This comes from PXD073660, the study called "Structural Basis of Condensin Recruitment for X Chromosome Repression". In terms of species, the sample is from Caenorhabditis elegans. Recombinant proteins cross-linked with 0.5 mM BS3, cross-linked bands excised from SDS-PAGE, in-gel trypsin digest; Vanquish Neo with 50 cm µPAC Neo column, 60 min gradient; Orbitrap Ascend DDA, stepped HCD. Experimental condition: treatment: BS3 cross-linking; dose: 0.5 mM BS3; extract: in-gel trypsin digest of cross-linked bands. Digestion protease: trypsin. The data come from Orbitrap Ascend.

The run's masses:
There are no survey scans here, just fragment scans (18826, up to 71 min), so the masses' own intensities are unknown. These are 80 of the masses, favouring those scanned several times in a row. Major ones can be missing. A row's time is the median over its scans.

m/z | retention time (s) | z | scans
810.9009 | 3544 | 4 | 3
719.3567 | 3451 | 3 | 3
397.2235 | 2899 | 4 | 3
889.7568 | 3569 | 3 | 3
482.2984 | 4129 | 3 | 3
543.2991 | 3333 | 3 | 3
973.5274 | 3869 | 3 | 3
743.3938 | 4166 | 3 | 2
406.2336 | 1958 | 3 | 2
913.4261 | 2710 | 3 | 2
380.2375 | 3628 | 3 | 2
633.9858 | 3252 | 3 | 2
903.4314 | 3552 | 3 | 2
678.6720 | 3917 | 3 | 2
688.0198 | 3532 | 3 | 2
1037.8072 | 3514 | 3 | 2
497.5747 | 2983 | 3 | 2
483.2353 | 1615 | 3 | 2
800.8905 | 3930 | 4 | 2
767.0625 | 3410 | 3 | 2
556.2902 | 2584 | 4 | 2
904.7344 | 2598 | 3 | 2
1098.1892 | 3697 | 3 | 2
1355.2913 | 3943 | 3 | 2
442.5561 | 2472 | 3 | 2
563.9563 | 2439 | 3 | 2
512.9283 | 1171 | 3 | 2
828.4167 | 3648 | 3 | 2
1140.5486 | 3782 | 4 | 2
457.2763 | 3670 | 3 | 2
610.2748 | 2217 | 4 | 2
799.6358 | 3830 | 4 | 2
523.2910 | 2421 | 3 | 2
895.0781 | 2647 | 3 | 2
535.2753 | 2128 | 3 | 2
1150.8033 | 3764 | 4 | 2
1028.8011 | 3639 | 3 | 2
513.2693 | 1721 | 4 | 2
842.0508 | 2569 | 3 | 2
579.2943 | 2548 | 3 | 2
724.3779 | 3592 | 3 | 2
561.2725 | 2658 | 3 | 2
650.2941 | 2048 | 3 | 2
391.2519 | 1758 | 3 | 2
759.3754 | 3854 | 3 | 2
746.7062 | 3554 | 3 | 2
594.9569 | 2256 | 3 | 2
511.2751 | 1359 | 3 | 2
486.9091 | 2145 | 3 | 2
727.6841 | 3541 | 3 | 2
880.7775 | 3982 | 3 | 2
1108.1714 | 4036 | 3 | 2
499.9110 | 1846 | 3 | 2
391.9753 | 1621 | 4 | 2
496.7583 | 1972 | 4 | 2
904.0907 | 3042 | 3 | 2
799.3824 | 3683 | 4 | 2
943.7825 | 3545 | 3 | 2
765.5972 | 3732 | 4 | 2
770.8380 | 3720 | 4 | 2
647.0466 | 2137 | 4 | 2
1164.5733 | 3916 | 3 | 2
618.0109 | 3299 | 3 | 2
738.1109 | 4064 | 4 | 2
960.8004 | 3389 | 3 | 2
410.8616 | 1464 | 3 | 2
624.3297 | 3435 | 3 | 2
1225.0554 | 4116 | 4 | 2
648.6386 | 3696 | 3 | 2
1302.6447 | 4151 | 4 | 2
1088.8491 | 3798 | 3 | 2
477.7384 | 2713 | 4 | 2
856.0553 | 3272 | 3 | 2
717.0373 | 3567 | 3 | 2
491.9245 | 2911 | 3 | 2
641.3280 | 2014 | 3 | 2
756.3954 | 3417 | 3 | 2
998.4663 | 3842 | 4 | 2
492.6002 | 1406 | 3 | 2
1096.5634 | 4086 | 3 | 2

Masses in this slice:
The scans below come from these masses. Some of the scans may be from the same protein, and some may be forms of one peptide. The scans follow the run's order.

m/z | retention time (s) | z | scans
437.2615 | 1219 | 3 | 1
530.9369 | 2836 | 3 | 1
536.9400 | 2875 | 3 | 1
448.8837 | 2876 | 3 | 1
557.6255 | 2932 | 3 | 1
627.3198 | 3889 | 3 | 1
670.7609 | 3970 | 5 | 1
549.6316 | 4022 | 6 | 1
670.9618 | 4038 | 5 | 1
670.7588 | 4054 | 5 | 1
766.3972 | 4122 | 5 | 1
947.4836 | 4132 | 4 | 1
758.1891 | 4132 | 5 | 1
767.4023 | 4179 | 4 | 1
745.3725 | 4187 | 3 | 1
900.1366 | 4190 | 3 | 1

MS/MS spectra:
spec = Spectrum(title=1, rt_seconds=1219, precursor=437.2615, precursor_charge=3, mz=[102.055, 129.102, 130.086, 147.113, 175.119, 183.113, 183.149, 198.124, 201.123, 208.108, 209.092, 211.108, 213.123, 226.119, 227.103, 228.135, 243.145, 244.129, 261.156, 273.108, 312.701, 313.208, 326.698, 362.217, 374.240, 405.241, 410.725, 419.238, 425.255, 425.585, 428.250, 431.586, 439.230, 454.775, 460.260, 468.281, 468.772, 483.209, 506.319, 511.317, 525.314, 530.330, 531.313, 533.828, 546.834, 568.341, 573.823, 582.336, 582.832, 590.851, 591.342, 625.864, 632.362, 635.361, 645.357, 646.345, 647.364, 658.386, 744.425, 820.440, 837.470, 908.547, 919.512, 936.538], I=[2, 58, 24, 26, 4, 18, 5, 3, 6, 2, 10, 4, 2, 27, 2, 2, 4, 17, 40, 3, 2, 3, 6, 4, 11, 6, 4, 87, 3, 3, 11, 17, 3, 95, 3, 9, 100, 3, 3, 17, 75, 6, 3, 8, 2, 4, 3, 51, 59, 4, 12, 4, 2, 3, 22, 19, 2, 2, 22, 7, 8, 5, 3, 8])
Fragment matches: y1 (147.113), y2 (261.156), y3 (374.240), y6 (658.386), b2 (313.208), b5++ (326.698), b6++ (362.217), b7 (837.470), b7++ (419.238), b8 (936.538), b8++ (468.772), b9++ (525.314), b10++ (582.336), y1-H2O (129.102), y1-NH3 (130.086), y2-H2O (243.145), y2-NH3 (244.129), b4-NH3 (506.319), b5-NH3 (635.361), b7-NH3 (820.440), b7-NH3++ (410.725), b8-NH3 (919.512), b8-NH3++ (460.260), b10-NH3++ (573.823), a8 (908.547), precursor-NH3+++ (431.586), internal-IN (228.135), immonium E (102.055)
Putative peptide: RRPIEANVINK, 99%
From: Condensin complex subunit 1 (dpy-28, Q9U2M1)

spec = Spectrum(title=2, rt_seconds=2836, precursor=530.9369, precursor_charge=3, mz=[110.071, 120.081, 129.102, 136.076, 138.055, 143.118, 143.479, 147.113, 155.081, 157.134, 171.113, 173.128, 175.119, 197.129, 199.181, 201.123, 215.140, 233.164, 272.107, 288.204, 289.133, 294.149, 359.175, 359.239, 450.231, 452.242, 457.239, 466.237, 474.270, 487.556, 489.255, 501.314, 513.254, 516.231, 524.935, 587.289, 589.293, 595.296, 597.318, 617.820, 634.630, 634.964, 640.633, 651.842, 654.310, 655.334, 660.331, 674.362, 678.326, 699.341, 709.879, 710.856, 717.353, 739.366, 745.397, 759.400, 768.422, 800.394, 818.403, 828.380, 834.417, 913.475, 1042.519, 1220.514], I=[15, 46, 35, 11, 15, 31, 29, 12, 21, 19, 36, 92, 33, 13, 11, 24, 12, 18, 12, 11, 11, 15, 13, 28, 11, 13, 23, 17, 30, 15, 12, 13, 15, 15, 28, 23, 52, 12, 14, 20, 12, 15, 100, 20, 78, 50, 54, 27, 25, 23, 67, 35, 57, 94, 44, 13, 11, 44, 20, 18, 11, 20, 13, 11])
Fragment matches: y1 (175.119), y2 (288.204), y3 (359.239), y4 (474.270), y5 (589.293), y6 (660.331), y7 (717.353), y7++ (359.175), y8 (800.394), y9 (913.475), y9++ (457.239), y10 (1042.519), y11++ (595.296), y12++ (651.842), b2 (289.133), b5 (678.326), b8++ (466.237), y7-H2O (699.341), y10-NH3++ (513.254), b2-NH3 (272.107), precursor-H2O+++ (524.935), immonium F (120.081)
Putative peptide: C(cam)KLFEIT(-h2o)GADDAIR, 90%
From: Condensin complex subunit 1 (dpy-28, Q9U2M1)

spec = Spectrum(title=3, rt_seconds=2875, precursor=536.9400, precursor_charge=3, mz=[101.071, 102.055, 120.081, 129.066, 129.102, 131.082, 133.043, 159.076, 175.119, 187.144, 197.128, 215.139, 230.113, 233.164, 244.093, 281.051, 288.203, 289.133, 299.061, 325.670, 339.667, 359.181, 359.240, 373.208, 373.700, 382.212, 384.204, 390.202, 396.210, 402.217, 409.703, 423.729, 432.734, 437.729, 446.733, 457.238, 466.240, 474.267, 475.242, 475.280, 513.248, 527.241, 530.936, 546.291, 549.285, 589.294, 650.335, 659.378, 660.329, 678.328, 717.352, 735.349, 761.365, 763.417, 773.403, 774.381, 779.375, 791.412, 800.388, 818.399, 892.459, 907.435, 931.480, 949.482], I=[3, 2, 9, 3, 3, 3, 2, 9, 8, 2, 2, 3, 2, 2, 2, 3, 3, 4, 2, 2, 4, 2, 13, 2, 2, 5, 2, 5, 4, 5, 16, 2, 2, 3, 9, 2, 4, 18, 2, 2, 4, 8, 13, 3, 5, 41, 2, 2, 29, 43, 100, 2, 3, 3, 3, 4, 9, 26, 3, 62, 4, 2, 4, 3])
Relative to scan 2, this peptide measures about 18.01 Da heavier. Recurring here: scan 2's y1, y2, y3, y4, y5, y6, y7 and y7++. Moved by the same mass, divided by the ion's charge: scan 2's b8++ to 475.242, y8 to 818.399, y9 to 931.480, y9++ to 466.240.
Fragment matches: y1 (175.119), y2 (288.203), y3 (359.240), y4 (474.267), y5 (589.294), y6 (660.329), y7 (717.352), y7++ (359.181), y8 (818.399), y8++ (409.703), y9 (931.480), y9++ (466.240), b2 (289.133), b3 (402.217), b4 (549.285), b5 (678.328), b5++ (339.667), b6 (791.412), b6++ (396.210), b7 (892.459), b7++ (446.733), b8 (949.482), b8++ (475.242), y4-NH3 (457.238), y8-H2O (800.388), b3-H2O (384.204), b6-H2O (773.403), b6-NH3 (774.381), b7-H2O++ (437.729), a1 (133.043), a5 (650.335), a6 (763.417), precursor-H2O+++ (530.936), internal-GA-CO (101.071), internal-GA (129.066), internal-TG-CO (131.082), internal-TG (159.076), internal-IT-CO (187.144), internal-IT-H2O (197.128), internal-IT (215.139), internal-TGA (230.113), internal-GAD (244.093), internal-LFE (390.202), immonium E (102.055), immonium F (120.081)
Putative peptide: C(cam)KLFEITGADDAIR, 99%
From: Condensin complex subunit 1 (dpy-28, Q9U2M1)

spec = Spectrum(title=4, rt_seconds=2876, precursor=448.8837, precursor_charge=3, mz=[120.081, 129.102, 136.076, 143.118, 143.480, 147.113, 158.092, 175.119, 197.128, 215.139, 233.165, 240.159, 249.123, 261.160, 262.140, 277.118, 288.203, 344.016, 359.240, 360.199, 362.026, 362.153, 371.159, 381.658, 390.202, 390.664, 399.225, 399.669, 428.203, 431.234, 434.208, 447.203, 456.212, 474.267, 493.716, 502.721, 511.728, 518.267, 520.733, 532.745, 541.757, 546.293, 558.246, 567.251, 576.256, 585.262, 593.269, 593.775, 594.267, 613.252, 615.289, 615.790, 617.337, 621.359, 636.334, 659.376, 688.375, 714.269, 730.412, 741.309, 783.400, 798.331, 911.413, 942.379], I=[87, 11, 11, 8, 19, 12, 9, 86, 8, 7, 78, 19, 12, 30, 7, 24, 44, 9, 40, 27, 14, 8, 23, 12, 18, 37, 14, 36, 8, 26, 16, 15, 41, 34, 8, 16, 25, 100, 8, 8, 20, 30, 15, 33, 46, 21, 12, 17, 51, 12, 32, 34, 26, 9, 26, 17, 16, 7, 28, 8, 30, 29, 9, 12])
Relative to scan 3, the neutral mass is about 264.17 Da lighter. The peaks in common include that scan's y1, y2, y3 and y4.
Fragment matches: y1 (175.119), y2 (288.203), y3 (359.240), y4 (474.267), y5 (613.252), y7 (741.309), y7++ (371.159), b2 (261.160), b3 (390.202), y1-NH3 (158.092), y7-H2O++ (362.153), a2 (233.165), immonium F (120.081)
Putative peptide: LFEITGADDAIR with an aluminium ion in place of three protons (+23.958 Da) (unlocalised), 90%
From: Condensin complex subunit 1 (dpy-28, Q9U2M1)

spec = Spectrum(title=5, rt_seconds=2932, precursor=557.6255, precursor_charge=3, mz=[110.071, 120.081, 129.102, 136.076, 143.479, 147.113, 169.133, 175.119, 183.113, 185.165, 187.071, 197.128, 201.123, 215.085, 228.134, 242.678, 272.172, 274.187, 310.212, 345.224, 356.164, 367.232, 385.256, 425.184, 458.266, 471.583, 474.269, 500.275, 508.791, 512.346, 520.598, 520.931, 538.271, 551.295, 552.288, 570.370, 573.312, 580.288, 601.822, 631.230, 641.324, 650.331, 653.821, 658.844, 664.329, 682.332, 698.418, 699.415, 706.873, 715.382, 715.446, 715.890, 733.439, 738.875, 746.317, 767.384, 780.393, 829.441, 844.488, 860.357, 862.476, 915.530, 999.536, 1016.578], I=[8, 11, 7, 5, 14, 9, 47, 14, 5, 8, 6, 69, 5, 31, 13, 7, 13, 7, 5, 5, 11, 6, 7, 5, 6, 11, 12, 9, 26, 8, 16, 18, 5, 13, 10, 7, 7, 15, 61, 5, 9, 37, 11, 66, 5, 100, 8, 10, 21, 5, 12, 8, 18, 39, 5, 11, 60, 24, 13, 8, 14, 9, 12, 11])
Fragment matches: none
Putative peptide: no confident match

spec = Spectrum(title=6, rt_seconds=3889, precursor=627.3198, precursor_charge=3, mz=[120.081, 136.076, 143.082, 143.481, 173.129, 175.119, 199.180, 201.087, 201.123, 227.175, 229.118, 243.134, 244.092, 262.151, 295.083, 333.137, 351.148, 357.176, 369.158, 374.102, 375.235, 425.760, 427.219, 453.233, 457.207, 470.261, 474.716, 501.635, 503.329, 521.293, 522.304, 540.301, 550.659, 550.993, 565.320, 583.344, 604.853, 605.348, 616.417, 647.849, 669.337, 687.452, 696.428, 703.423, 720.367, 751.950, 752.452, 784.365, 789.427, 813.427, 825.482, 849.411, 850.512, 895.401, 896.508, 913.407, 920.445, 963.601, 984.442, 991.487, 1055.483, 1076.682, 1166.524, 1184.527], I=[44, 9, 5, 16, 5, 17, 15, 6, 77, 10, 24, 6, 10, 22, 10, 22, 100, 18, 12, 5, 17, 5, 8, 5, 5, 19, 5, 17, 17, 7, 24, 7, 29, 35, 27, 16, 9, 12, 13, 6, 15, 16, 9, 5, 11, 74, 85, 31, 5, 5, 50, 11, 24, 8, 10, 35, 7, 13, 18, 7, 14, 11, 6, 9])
Fragment matches: y1 (175.119), y2 (262.151), y3 (375.235), y4 (522.304), y5 (669.337), y6 (784.365), y7 (913.407), y7++ (457.207), y8 (984.442), y9 (1055.483), y10 (1184.527), b2 (227.175), b4 (470.261), b5 (583.344), b6 (696.428), b8 (896.508), y6-CH4SO (720.367), y7-CH4SO (849.411), y7-H2O (895.401), y8-CH4SO (920.445), y9-CH4SO (991.487), y10-H2O (1166.524), b4-NH3 (453.233), a2 (199.180), internal-LNE (357.176), immonium F (120.081)
Putative peptide: ILNELIEAAEDM(ox)FISR, 99%
From: Condensin complex subunit 1 (dpy-28, Q9U2M1)

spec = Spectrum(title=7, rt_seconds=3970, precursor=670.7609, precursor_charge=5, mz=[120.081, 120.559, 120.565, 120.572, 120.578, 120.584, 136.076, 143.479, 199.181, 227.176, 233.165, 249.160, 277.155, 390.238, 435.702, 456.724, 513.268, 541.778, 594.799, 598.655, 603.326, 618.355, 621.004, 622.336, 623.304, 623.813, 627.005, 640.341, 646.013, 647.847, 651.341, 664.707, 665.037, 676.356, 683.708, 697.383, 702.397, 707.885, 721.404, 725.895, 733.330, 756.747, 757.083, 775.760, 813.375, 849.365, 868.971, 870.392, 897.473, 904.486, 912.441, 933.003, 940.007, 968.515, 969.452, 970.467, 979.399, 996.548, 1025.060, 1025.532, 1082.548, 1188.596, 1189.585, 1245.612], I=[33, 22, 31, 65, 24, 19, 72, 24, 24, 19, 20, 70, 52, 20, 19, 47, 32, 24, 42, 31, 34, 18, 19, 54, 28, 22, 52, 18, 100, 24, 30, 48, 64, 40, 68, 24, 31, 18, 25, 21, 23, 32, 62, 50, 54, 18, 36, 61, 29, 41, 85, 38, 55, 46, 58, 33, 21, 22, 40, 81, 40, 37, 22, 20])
Fragment matches: y11++ (676.356), y12++ (725.895), y15++ (897.473), y15+++ (598.655), y16++ (933.003), y16+++ (622.336), y17++ (968.515), y17+++ (646.013), y18++ (1025.060), y18+++ (683.708), y19+++ (721.404), y20+++ (775.760), b7 (813.375), b8 (912.441), b8++ (456.724), b9 (1025.532), b9++ (513.268), b10 (1188.596), b10++ (594.799), b11++ (651.341), b12++ (707.885), internal-LL-CO (199.181), internal-LL (227.176), internal-IY-CO (249.160), internal-IY (277.155), internal-IYL (390.238), immonium Y (136.076)
Putative peptide: DRPSVEEVIYLLAATELVHVDSDK(cam)NKVPR, 10% / DRPSVEEVIYLLAATELVHVDSDKNK(cam)VPR, 10% / DRPSVEEVIYLLAATELVH(cam)VDSDKNKVPR, 10% / something else, 70%
From: Condensin complex subunit 1 (dpy-28, Q9U2M1), if the peptide is right

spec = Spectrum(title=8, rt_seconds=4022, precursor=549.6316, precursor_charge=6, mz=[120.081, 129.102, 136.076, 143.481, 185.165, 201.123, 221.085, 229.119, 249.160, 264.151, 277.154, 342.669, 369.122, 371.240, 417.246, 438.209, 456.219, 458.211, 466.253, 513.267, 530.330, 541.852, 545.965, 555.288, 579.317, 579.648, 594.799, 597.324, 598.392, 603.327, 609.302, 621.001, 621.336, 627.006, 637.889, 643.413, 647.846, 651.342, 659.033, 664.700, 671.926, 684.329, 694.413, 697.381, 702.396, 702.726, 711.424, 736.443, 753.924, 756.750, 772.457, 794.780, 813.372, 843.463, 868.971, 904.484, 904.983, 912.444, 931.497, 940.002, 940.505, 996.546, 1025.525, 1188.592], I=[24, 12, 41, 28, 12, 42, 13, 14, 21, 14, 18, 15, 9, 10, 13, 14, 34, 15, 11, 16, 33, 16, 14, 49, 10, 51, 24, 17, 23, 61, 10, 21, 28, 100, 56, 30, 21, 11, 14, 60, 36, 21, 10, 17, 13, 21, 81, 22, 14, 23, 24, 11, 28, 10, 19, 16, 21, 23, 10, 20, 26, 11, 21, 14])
Fragment matches: y3 (371.240), y10++ (579.317), y11++ (647.846), y12++ (697.381), y13++ (753.924), y14+++ (545.965), y15++ (868.971), y15+++ (579.648), y16++ (904.484), y16+++ (603.327), y17++ (940.002), y17+++ (627.006), y18++ (996.546), y18+++ (664.700), y19+++ (702.396), y20+++ (756.750), b4 (456.219), b5 (555.288), b6 (684.329), b6++ (342.669), b7 (813.372), b8 (912.444), b9 (1025.525), b9++ (513.267), b10 (1188.592), b10++ (594.799), b11++ (651.342), y17-NH3++ (931.497), b4-H2O (438.209), internal-VE-CO (201.123), internal-VE (229.119), internal-IY-CO (249.160), internal-IY (277.154), immonium Y (136.076), y19+++ isotope (702.726), y16++ isotope (904.983), y17++ isotope (940.505)
Putative peptide: DRPSVEEVIYLLAATELVHVDSDKNKVPR, 99%
From: Condensin complex subunit 1 (dpy-28, Q9U2M1)

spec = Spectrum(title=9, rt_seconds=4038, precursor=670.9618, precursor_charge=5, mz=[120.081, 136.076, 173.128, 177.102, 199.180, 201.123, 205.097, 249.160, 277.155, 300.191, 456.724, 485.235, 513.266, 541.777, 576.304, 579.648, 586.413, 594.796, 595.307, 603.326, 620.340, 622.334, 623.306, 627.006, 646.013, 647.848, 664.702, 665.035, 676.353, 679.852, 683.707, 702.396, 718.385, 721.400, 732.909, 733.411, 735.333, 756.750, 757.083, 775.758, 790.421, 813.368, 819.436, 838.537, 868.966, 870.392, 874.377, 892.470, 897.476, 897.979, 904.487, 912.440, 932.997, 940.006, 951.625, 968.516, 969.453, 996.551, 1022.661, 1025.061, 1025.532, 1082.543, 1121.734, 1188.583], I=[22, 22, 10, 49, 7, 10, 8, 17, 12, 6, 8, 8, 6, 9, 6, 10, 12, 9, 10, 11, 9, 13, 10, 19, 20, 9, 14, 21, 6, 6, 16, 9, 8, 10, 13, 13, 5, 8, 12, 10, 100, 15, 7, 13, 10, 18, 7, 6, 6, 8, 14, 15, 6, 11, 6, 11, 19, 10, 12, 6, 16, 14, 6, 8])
Fragment matches: none
Putative peptide: no reliable match

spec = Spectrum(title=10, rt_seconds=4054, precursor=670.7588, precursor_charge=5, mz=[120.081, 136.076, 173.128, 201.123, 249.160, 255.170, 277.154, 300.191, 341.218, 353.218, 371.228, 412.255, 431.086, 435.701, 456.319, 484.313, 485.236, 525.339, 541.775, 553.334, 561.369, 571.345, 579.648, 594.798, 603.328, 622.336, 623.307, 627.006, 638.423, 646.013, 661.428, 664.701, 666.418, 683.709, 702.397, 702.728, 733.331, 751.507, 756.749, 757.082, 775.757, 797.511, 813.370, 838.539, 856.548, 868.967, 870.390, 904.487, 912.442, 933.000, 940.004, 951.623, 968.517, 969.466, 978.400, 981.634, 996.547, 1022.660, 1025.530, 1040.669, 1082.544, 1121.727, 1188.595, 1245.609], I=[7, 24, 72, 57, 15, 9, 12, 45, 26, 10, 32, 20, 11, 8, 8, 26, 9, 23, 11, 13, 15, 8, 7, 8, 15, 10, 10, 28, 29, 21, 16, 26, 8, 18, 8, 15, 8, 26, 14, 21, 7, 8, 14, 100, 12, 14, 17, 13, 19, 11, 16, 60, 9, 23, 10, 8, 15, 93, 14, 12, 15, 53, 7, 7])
Fragment matches: y15++ (868.967), y15+++ (579.648), y16++ (904.487), y16+++ (603.328), y17++ (940.004), y17+++ (627.006), y18++ (996.547), y18+++ (664.701), y19+++ (702.397), y20+++ (756.749), b7 (870.390), b7++ (435.701), b8 (969.466), b8++ (485.236), b9 (1082.544), b9++ (541.775), b10 (1245.609), b10++ (623.307), immonium Y (136.076), y19+++ isotope (702.728), y20+++ isotope (757.082)
Putative peptide: D(cam)RPSVEEVIYLLAATELVHVDSDKNKVPR, 10% / DRPSVE(cam)EVIYLLAATELVHVDSDKNKVPR, 10% / DRPSVEE(cam)VIYLLAATELVHVDSDKNKVPR, 10% / something else, 70%
From: Condensin complex subunit 1 (dpy-28, Q9U2M1), if the peptide is right

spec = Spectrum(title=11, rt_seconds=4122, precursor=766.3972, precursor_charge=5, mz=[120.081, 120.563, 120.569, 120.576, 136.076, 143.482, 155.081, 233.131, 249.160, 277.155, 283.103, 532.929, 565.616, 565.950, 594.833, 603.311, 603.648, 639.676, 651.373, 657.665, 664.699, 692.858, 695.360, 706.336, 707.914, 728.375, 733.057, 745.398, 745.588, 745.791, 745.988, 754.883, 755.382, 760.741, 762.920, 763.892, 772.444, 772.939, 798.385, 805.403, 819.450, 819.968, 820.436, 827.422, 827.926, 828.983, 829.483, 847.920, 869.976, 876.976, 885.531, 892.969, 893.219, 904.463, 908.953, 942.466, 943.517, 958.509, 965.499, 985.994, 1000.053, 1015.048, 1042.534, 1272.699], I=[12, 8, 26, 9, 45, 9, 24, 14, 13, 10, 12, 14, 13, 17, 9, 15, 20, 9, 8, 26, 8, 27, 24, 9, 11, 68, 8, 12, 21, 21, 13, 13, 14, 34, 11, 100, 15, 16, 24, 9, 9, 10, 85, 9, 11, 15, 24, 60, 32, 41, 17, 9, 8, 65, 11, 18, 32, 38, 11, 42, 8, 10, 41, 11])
Fragment matches: none
Putative peptide: unassigned

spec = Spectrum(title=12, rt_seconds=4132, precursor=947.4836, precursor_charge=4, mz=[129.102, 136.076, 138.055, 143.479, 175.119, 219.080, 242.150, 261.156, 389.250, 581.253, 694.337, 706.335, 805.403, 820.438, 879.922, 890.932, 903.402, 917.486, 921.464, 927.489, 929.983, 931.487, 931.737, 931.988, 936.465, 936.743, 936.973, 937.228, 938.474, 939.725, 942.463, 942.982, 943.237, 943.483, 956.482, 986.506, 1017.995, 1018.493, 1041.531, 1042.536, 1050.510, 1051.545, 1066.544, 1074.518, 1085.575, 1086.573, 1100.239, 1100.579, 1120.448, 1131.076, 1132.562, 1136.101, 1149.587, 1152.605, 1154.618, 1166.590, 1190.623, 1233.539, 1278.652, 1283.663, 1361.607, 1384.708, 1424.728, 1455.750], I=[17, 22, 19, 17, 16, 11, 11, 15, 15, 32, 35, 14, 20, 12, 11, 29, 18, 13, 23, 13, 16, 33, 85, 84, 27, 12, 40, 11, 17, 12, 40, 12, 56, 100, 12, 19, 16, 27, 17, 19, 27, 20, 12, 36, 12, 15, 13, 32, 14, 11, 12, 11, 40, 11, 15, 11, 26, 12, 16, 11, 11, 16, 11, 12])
Fragment matches: y2 (261.156), y3 (389.250), y6 (706.335), y7 (805.403), y8 (942.463), y9 (1041.531), y10 (1154.618), y11 (1283.663), y12 (1384.708), y13 (1455.750), y15++ (820.438), y29+++ (1100.239), b2 (219.080), b16++ (879.922), b17++ (936.465), b18++ (1017.995), b20++ (1131.076), b21++ (1166.590), y1-H2O (129.102), precursor-CH4SO++++ (931.487), precursor-H2O++++ (942.982), precursor-NH3++++ (943.237), immonium Y (136.076), precursor-CH4SO++++ isotope (931.737), precursor-CH4SO++++ 2nd isotope (931.988), b17++ isotope (936.973), precursor-NH3++++ isotope (943.483), b18++ isotope (1018.493), y9 isotope (1042.536), y29+++ isotope (1100.579)
Putative peptide: AM(ox)NGVTEKDRPSVEEVIYLLAATELVHVDSDKNK, 99%
From: Condensin complex subunit 1 (dpy-28, Q9U2M1)

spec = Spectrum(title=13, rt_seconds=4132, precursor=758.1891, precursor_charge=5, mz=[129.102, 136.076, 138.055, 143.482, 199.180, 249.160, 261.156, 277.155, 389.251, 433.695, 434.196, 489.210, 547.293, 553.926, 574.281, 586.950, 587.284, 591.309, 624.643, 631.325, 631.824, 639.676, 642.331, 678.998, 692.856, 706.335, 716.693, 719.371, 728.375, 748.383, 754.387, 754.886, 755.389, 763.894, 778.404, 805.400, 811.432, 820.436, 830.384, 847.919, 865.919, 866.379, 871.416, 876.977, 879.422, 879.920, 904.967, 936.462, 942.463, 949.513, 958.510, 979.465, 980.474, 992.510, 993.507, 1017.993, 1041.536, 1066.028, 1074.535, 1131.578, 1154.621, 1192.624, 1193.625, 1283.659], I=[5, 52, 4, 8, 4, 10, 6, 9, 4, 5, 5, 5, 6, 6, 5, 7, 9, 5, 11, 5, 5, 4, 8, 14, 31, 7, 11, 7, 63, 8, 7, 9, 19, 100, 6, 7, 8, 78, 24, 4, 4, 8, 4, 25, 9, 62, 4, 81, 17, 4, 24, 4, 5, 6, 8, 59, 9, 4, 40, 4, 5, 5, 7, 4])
The same neutral mass as scan 12, in a different charge state and at about the same time. The peaks in common include scan 12's y3, y6, y7, y8, y9, y10, y11 and y15++.
Fragment matches: y2 (261.156), y3 (389.251), y5 (591.309), y6 (706.335), y7 (805.400), y8 (942.463), y9 (1041.536), y10 (1154.621), y11 (1283.659), y11++ (642.331), y12++ (692.856), y13++ (728.375), y14++ (763.894), y15++ (820.436), y15+++ (547.293), y16++ (876.977), y17++ (958.510), y21++ (1193.625), b5 (489.210), b15++ (830.384), b15+++ (553.926), b16++ (879.920), b16+++ (586.950), b17++ (936.462), b17+++ (624.643), b18++ (1017.993), b18+++ (678.998), b19++ (1074.535), b19+++ (716.693), b20+++ (754.387), y1-H2O (129.102), y5-NH3 (574.281), y13-H2O++ (719.371), y14-H2O++ (754.886), y15-H2O++ (811.432), y17-H2O++ (949.513), b19-NH3++ (1066.028), internal-IY-CO (249.160), internal-IY (277.155), immonium Y (136.076), b16+++ isotope (587.284)
Putative peptide: AM(ox)NGVTEKDRPSVEEVIYLLAATELVHVDSDKNK, 99%
From: Condensin complex subunit 1 (dpy-28, Q9U2M1)

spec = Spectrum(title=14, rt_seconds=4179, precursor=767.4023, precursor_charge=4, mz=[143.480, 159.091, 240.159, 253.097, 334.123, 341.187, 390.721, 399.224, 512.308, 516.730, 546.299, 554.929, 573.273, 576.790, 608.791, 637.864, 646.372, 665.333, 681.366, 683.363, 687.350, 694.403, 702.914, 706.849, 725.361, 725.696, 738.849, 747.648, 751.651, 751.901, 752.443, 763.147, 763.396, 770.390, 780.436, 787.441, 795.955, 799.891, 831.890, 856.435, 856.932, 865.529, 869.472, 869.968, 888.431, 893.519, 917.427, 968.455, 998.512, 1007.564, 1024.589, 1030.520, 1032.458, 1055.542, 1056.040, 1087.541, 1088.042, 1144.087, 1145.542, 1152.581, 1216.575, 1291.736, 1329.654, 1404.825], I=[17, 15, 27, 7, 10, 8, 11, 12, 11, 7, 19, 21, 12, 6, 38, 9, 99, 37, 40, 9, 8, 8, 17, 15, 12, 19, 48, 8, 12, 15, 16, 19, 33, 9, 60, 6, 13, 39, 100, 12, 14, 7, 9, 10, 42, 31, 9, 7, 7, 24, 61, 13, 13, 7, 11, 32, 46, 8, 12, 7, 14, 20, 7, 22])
Fragment matches: y5 (546.299), y6 (683.363), y7 (770.390), y8 (917.427), y9 (1032.458), y9++ (516.730), y10 (1145.542), y10++ (573.273), y11 (1216.575), y11++ (608.791), y12 (1329.654), y12++ (665.333), y13++ (738.849), y14++ (831.890), y14+++ (554.929), y15++ (888.431), b13++ (795.955), b14++ (869.472), y9-CH4SO (968.455), y11-CH4SO (1152.581), y11-CH4SO++ (576.790), y13-CH4SO++ (706.849), y14-CH4SO++ (799.891), y15-CH4SO++ (856.435), b11-NH3++ (637.864), b12-NH3++ (694.403), precursor-NH3++++ (763.147), internal-WM(ox) (334.123), immonium W (159.091), precursor-NH3++++ isotope (763.396), y15-CH4SO++ isotope (856.932), b14++ isotope (869.968)
Putative peptide: RRPIEANVINKLWM(ox)IALDM(ox)SHGINSR, 90%
From: Condensin complex subunit 1 (dpy-28, Q9U2M1)

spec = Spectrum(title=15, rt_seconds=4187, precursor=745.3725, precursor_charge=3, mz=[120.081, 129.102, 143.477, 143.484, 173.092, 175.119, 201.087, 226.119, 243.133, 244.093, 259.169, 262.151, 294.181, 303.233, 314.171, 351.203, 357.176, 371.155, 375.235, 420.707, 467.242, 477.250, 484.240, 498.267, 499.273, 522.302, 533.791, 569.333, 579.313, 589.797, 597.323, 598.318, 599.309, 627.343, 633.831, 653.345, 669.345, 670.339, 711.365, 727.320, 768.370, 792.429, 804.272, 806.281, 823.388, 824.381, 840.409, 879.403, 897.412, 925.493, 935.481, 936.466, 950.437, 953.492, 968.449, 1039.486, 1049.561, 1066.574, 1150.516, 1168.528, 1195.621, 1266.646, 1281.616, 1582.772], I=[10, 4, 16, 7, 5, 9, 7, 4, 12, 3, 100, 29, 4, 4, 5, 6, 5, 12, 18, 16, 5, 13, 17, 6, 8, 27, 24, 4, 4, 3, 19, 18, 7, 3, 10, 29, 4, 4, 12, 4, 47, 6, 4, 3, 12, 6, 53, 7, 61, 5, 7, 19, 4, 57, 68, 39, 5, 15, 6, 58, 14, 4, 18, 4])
Compared with scan 6, the neutral mass is about 354.16 Da heavier. The peaks in common include scan 6's y1, y2, y3 and y4.
Fragment matches: y1 (175.119), y2 (262.151), y3 (375.235), y4 (522.302), y5 (653.345), y6 (768.370), y7 (897.412), y8 (968.449), y9 (1039.486), y10 (1168.528), y11 (1281.616), b4 (371.155), b5 (484.240), b6 (597.323), b7 (711.365), b8 (840.409), b9 (953.492), b10 (1066.574), b11 (1195.621), b12 (1266.646), y7-H2O (879.403), y8-H2O (950.437), y10-H2O (1150.516), b6-H2O (579.313), b8-NH3 (823.388), b9-H2O (935.481), b9-NH3 (936.466), a9 (925.493), internal-EA-CO (173.092), internal-EA (201.087), internal-EL (243.133), internal-NE (244.093), internal-IEA (314.171), internal-LNE (357.176), immonium F (120.081)
Putative peptide: PSADILNELIEAAEDMFISR, 99%
From: Condensin complex subunit 1 (dpy-28, Q9U2M1)

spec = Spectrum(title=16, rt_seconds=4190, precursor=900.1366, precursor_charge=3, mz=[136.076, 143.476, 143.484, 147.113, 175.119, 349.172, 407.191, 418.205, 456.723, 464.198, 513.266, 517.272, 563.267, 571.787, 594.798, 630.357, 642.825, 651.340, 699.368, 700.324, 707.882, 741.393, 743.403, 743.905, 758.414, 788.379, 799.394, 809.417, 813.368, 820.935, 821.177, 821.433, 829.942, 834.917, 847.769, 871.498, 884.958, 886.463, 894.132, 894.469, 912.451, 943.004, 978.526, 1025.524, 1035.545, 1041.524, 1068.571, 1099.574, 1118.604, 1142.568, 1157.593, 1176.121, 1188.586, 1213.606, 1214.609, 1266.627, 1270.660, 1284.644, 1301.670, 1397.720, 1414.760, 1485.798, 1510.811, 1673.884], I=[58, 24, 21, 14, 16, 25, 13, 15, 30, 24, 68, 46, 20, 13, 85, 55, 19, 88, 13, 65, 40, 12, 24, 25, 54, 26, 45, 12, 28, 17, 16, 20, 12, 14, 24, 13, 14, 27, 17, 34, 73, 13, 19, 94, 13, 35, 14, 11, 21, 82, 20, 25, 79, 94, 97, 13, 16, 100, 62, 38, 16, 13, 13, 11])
Against scan 8, the neutral mass is about 594.36 Da lighter. Recurring here: that scan's b7, b9, b9++, b10, b10++ and b11++. Shifted by that mass, divided by the ion's charge: that scan's y15++ to 571.787 (y10++ here), y17++ to 642.825 (y12++ here), y18++ to 699.368 (y13++ here).
Fragment matches: y1 (147.113), y3 (349.172), y4 (464.198), y5 (563.267), y6 (700.324), y7 (799.394), y9 (1041.524), y10 (1142.568), y10++ (571.787), y11 (1213.606), y12 (1284.644), y12++ (642.825), y13 (1397.720), y13++ (699.368), y14 (1510.811), y15 (1673.884), b7 (813.368), b7++ (407.191), b8++ (456.723), b9 (1025.524), b9++ (513.266), b10 (1188.586), b10++ (594.798), b11 (1301.670), b11++ (651.340), b12 (1414.760), b12++ (707.882), b13 (1485.798), b13++ (743.403), b19++ (1068.571), y12-H2O (1266.627), b15-NH3++ (820.935), b16-H2O++ (884.958), precursor-H2O+++ (894.132), precursor-NH3+++ (894.469), immonium Y (136.076), b13++ isotope (743.905), b15-NH3++ isotope (821.433), y11 isotope (1214.609)
Putative peptide: DRPSVEEVIYLLAATELVHVDSDK, 99%
From: Condensin complex subunit 1 (dpy-28, Q9U2M1)

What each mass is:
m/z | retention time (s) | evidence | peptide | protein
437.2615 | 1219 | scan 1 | RRPIEANVINK | dpy-28
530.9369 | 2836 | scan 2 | C(cam)KLFEIT(-h2o)GADDAIR | dpy-28
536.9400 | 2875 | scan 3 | C(cam)KLFEITGADDAIR | dpy-28
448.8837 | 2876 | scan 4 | LFEITGADDAIR, carrying an aluminium ion in place of three protons (+23.958 Da) at an undetermined site | dpy-28
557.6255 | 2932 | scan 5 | unlabelled | -
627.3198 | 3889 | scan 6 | ILNELIEAAEDM(ox)FISR | dpy-28
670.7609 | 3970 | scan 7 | DRPSVEEVIYLLAATELVHVDSDK(cam)NKVPR (only a guess) | dpy-28, if the peptide is right
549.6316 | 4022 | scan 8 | DRPSVEEVIYLLAATELVHVDSDKNKVPR | dpy-28
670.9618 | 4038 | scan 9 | unlabelled | -
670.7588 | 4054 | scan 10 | D(cam)RPSVEEVIYLLAATELVHVDSDKNKVPR (only a guess) | dpy-28, if the peptide is right
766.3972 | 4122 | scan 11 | unlabelled | -
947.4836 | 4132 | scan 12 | AM(ox)NGVTEKDRPSVEEVIYLLAATELVHVDSDKNK | dpy-28
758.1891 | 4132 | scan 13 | AM(ox)NGVTEKDRPSVEEVIYLLAATELVHVDSDKNK | dpy-28
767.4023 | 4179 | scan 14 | RRPIEANVINKLWM(ox)IALDM(ox)SHGINSR | dpy-28
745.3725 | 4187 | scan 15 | PSADILNELIEAAEDMFISR | dpy-28
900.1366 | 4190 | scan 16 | DRPSVEEVIYLLAATELVHVDSDK | dpy-28

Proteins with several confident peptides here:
- Scans 1, 2, 3, 4, 6, 8, 12, 13, 14, 15 and 16: 9 peptides of Condensin complex subunit 1 (dpy-28, Q9U2M1). These scans cover residues 726-739, 748-767, 788-824 and 826-851 of its 1499 residues. Scans 7 and 10 may belong here too.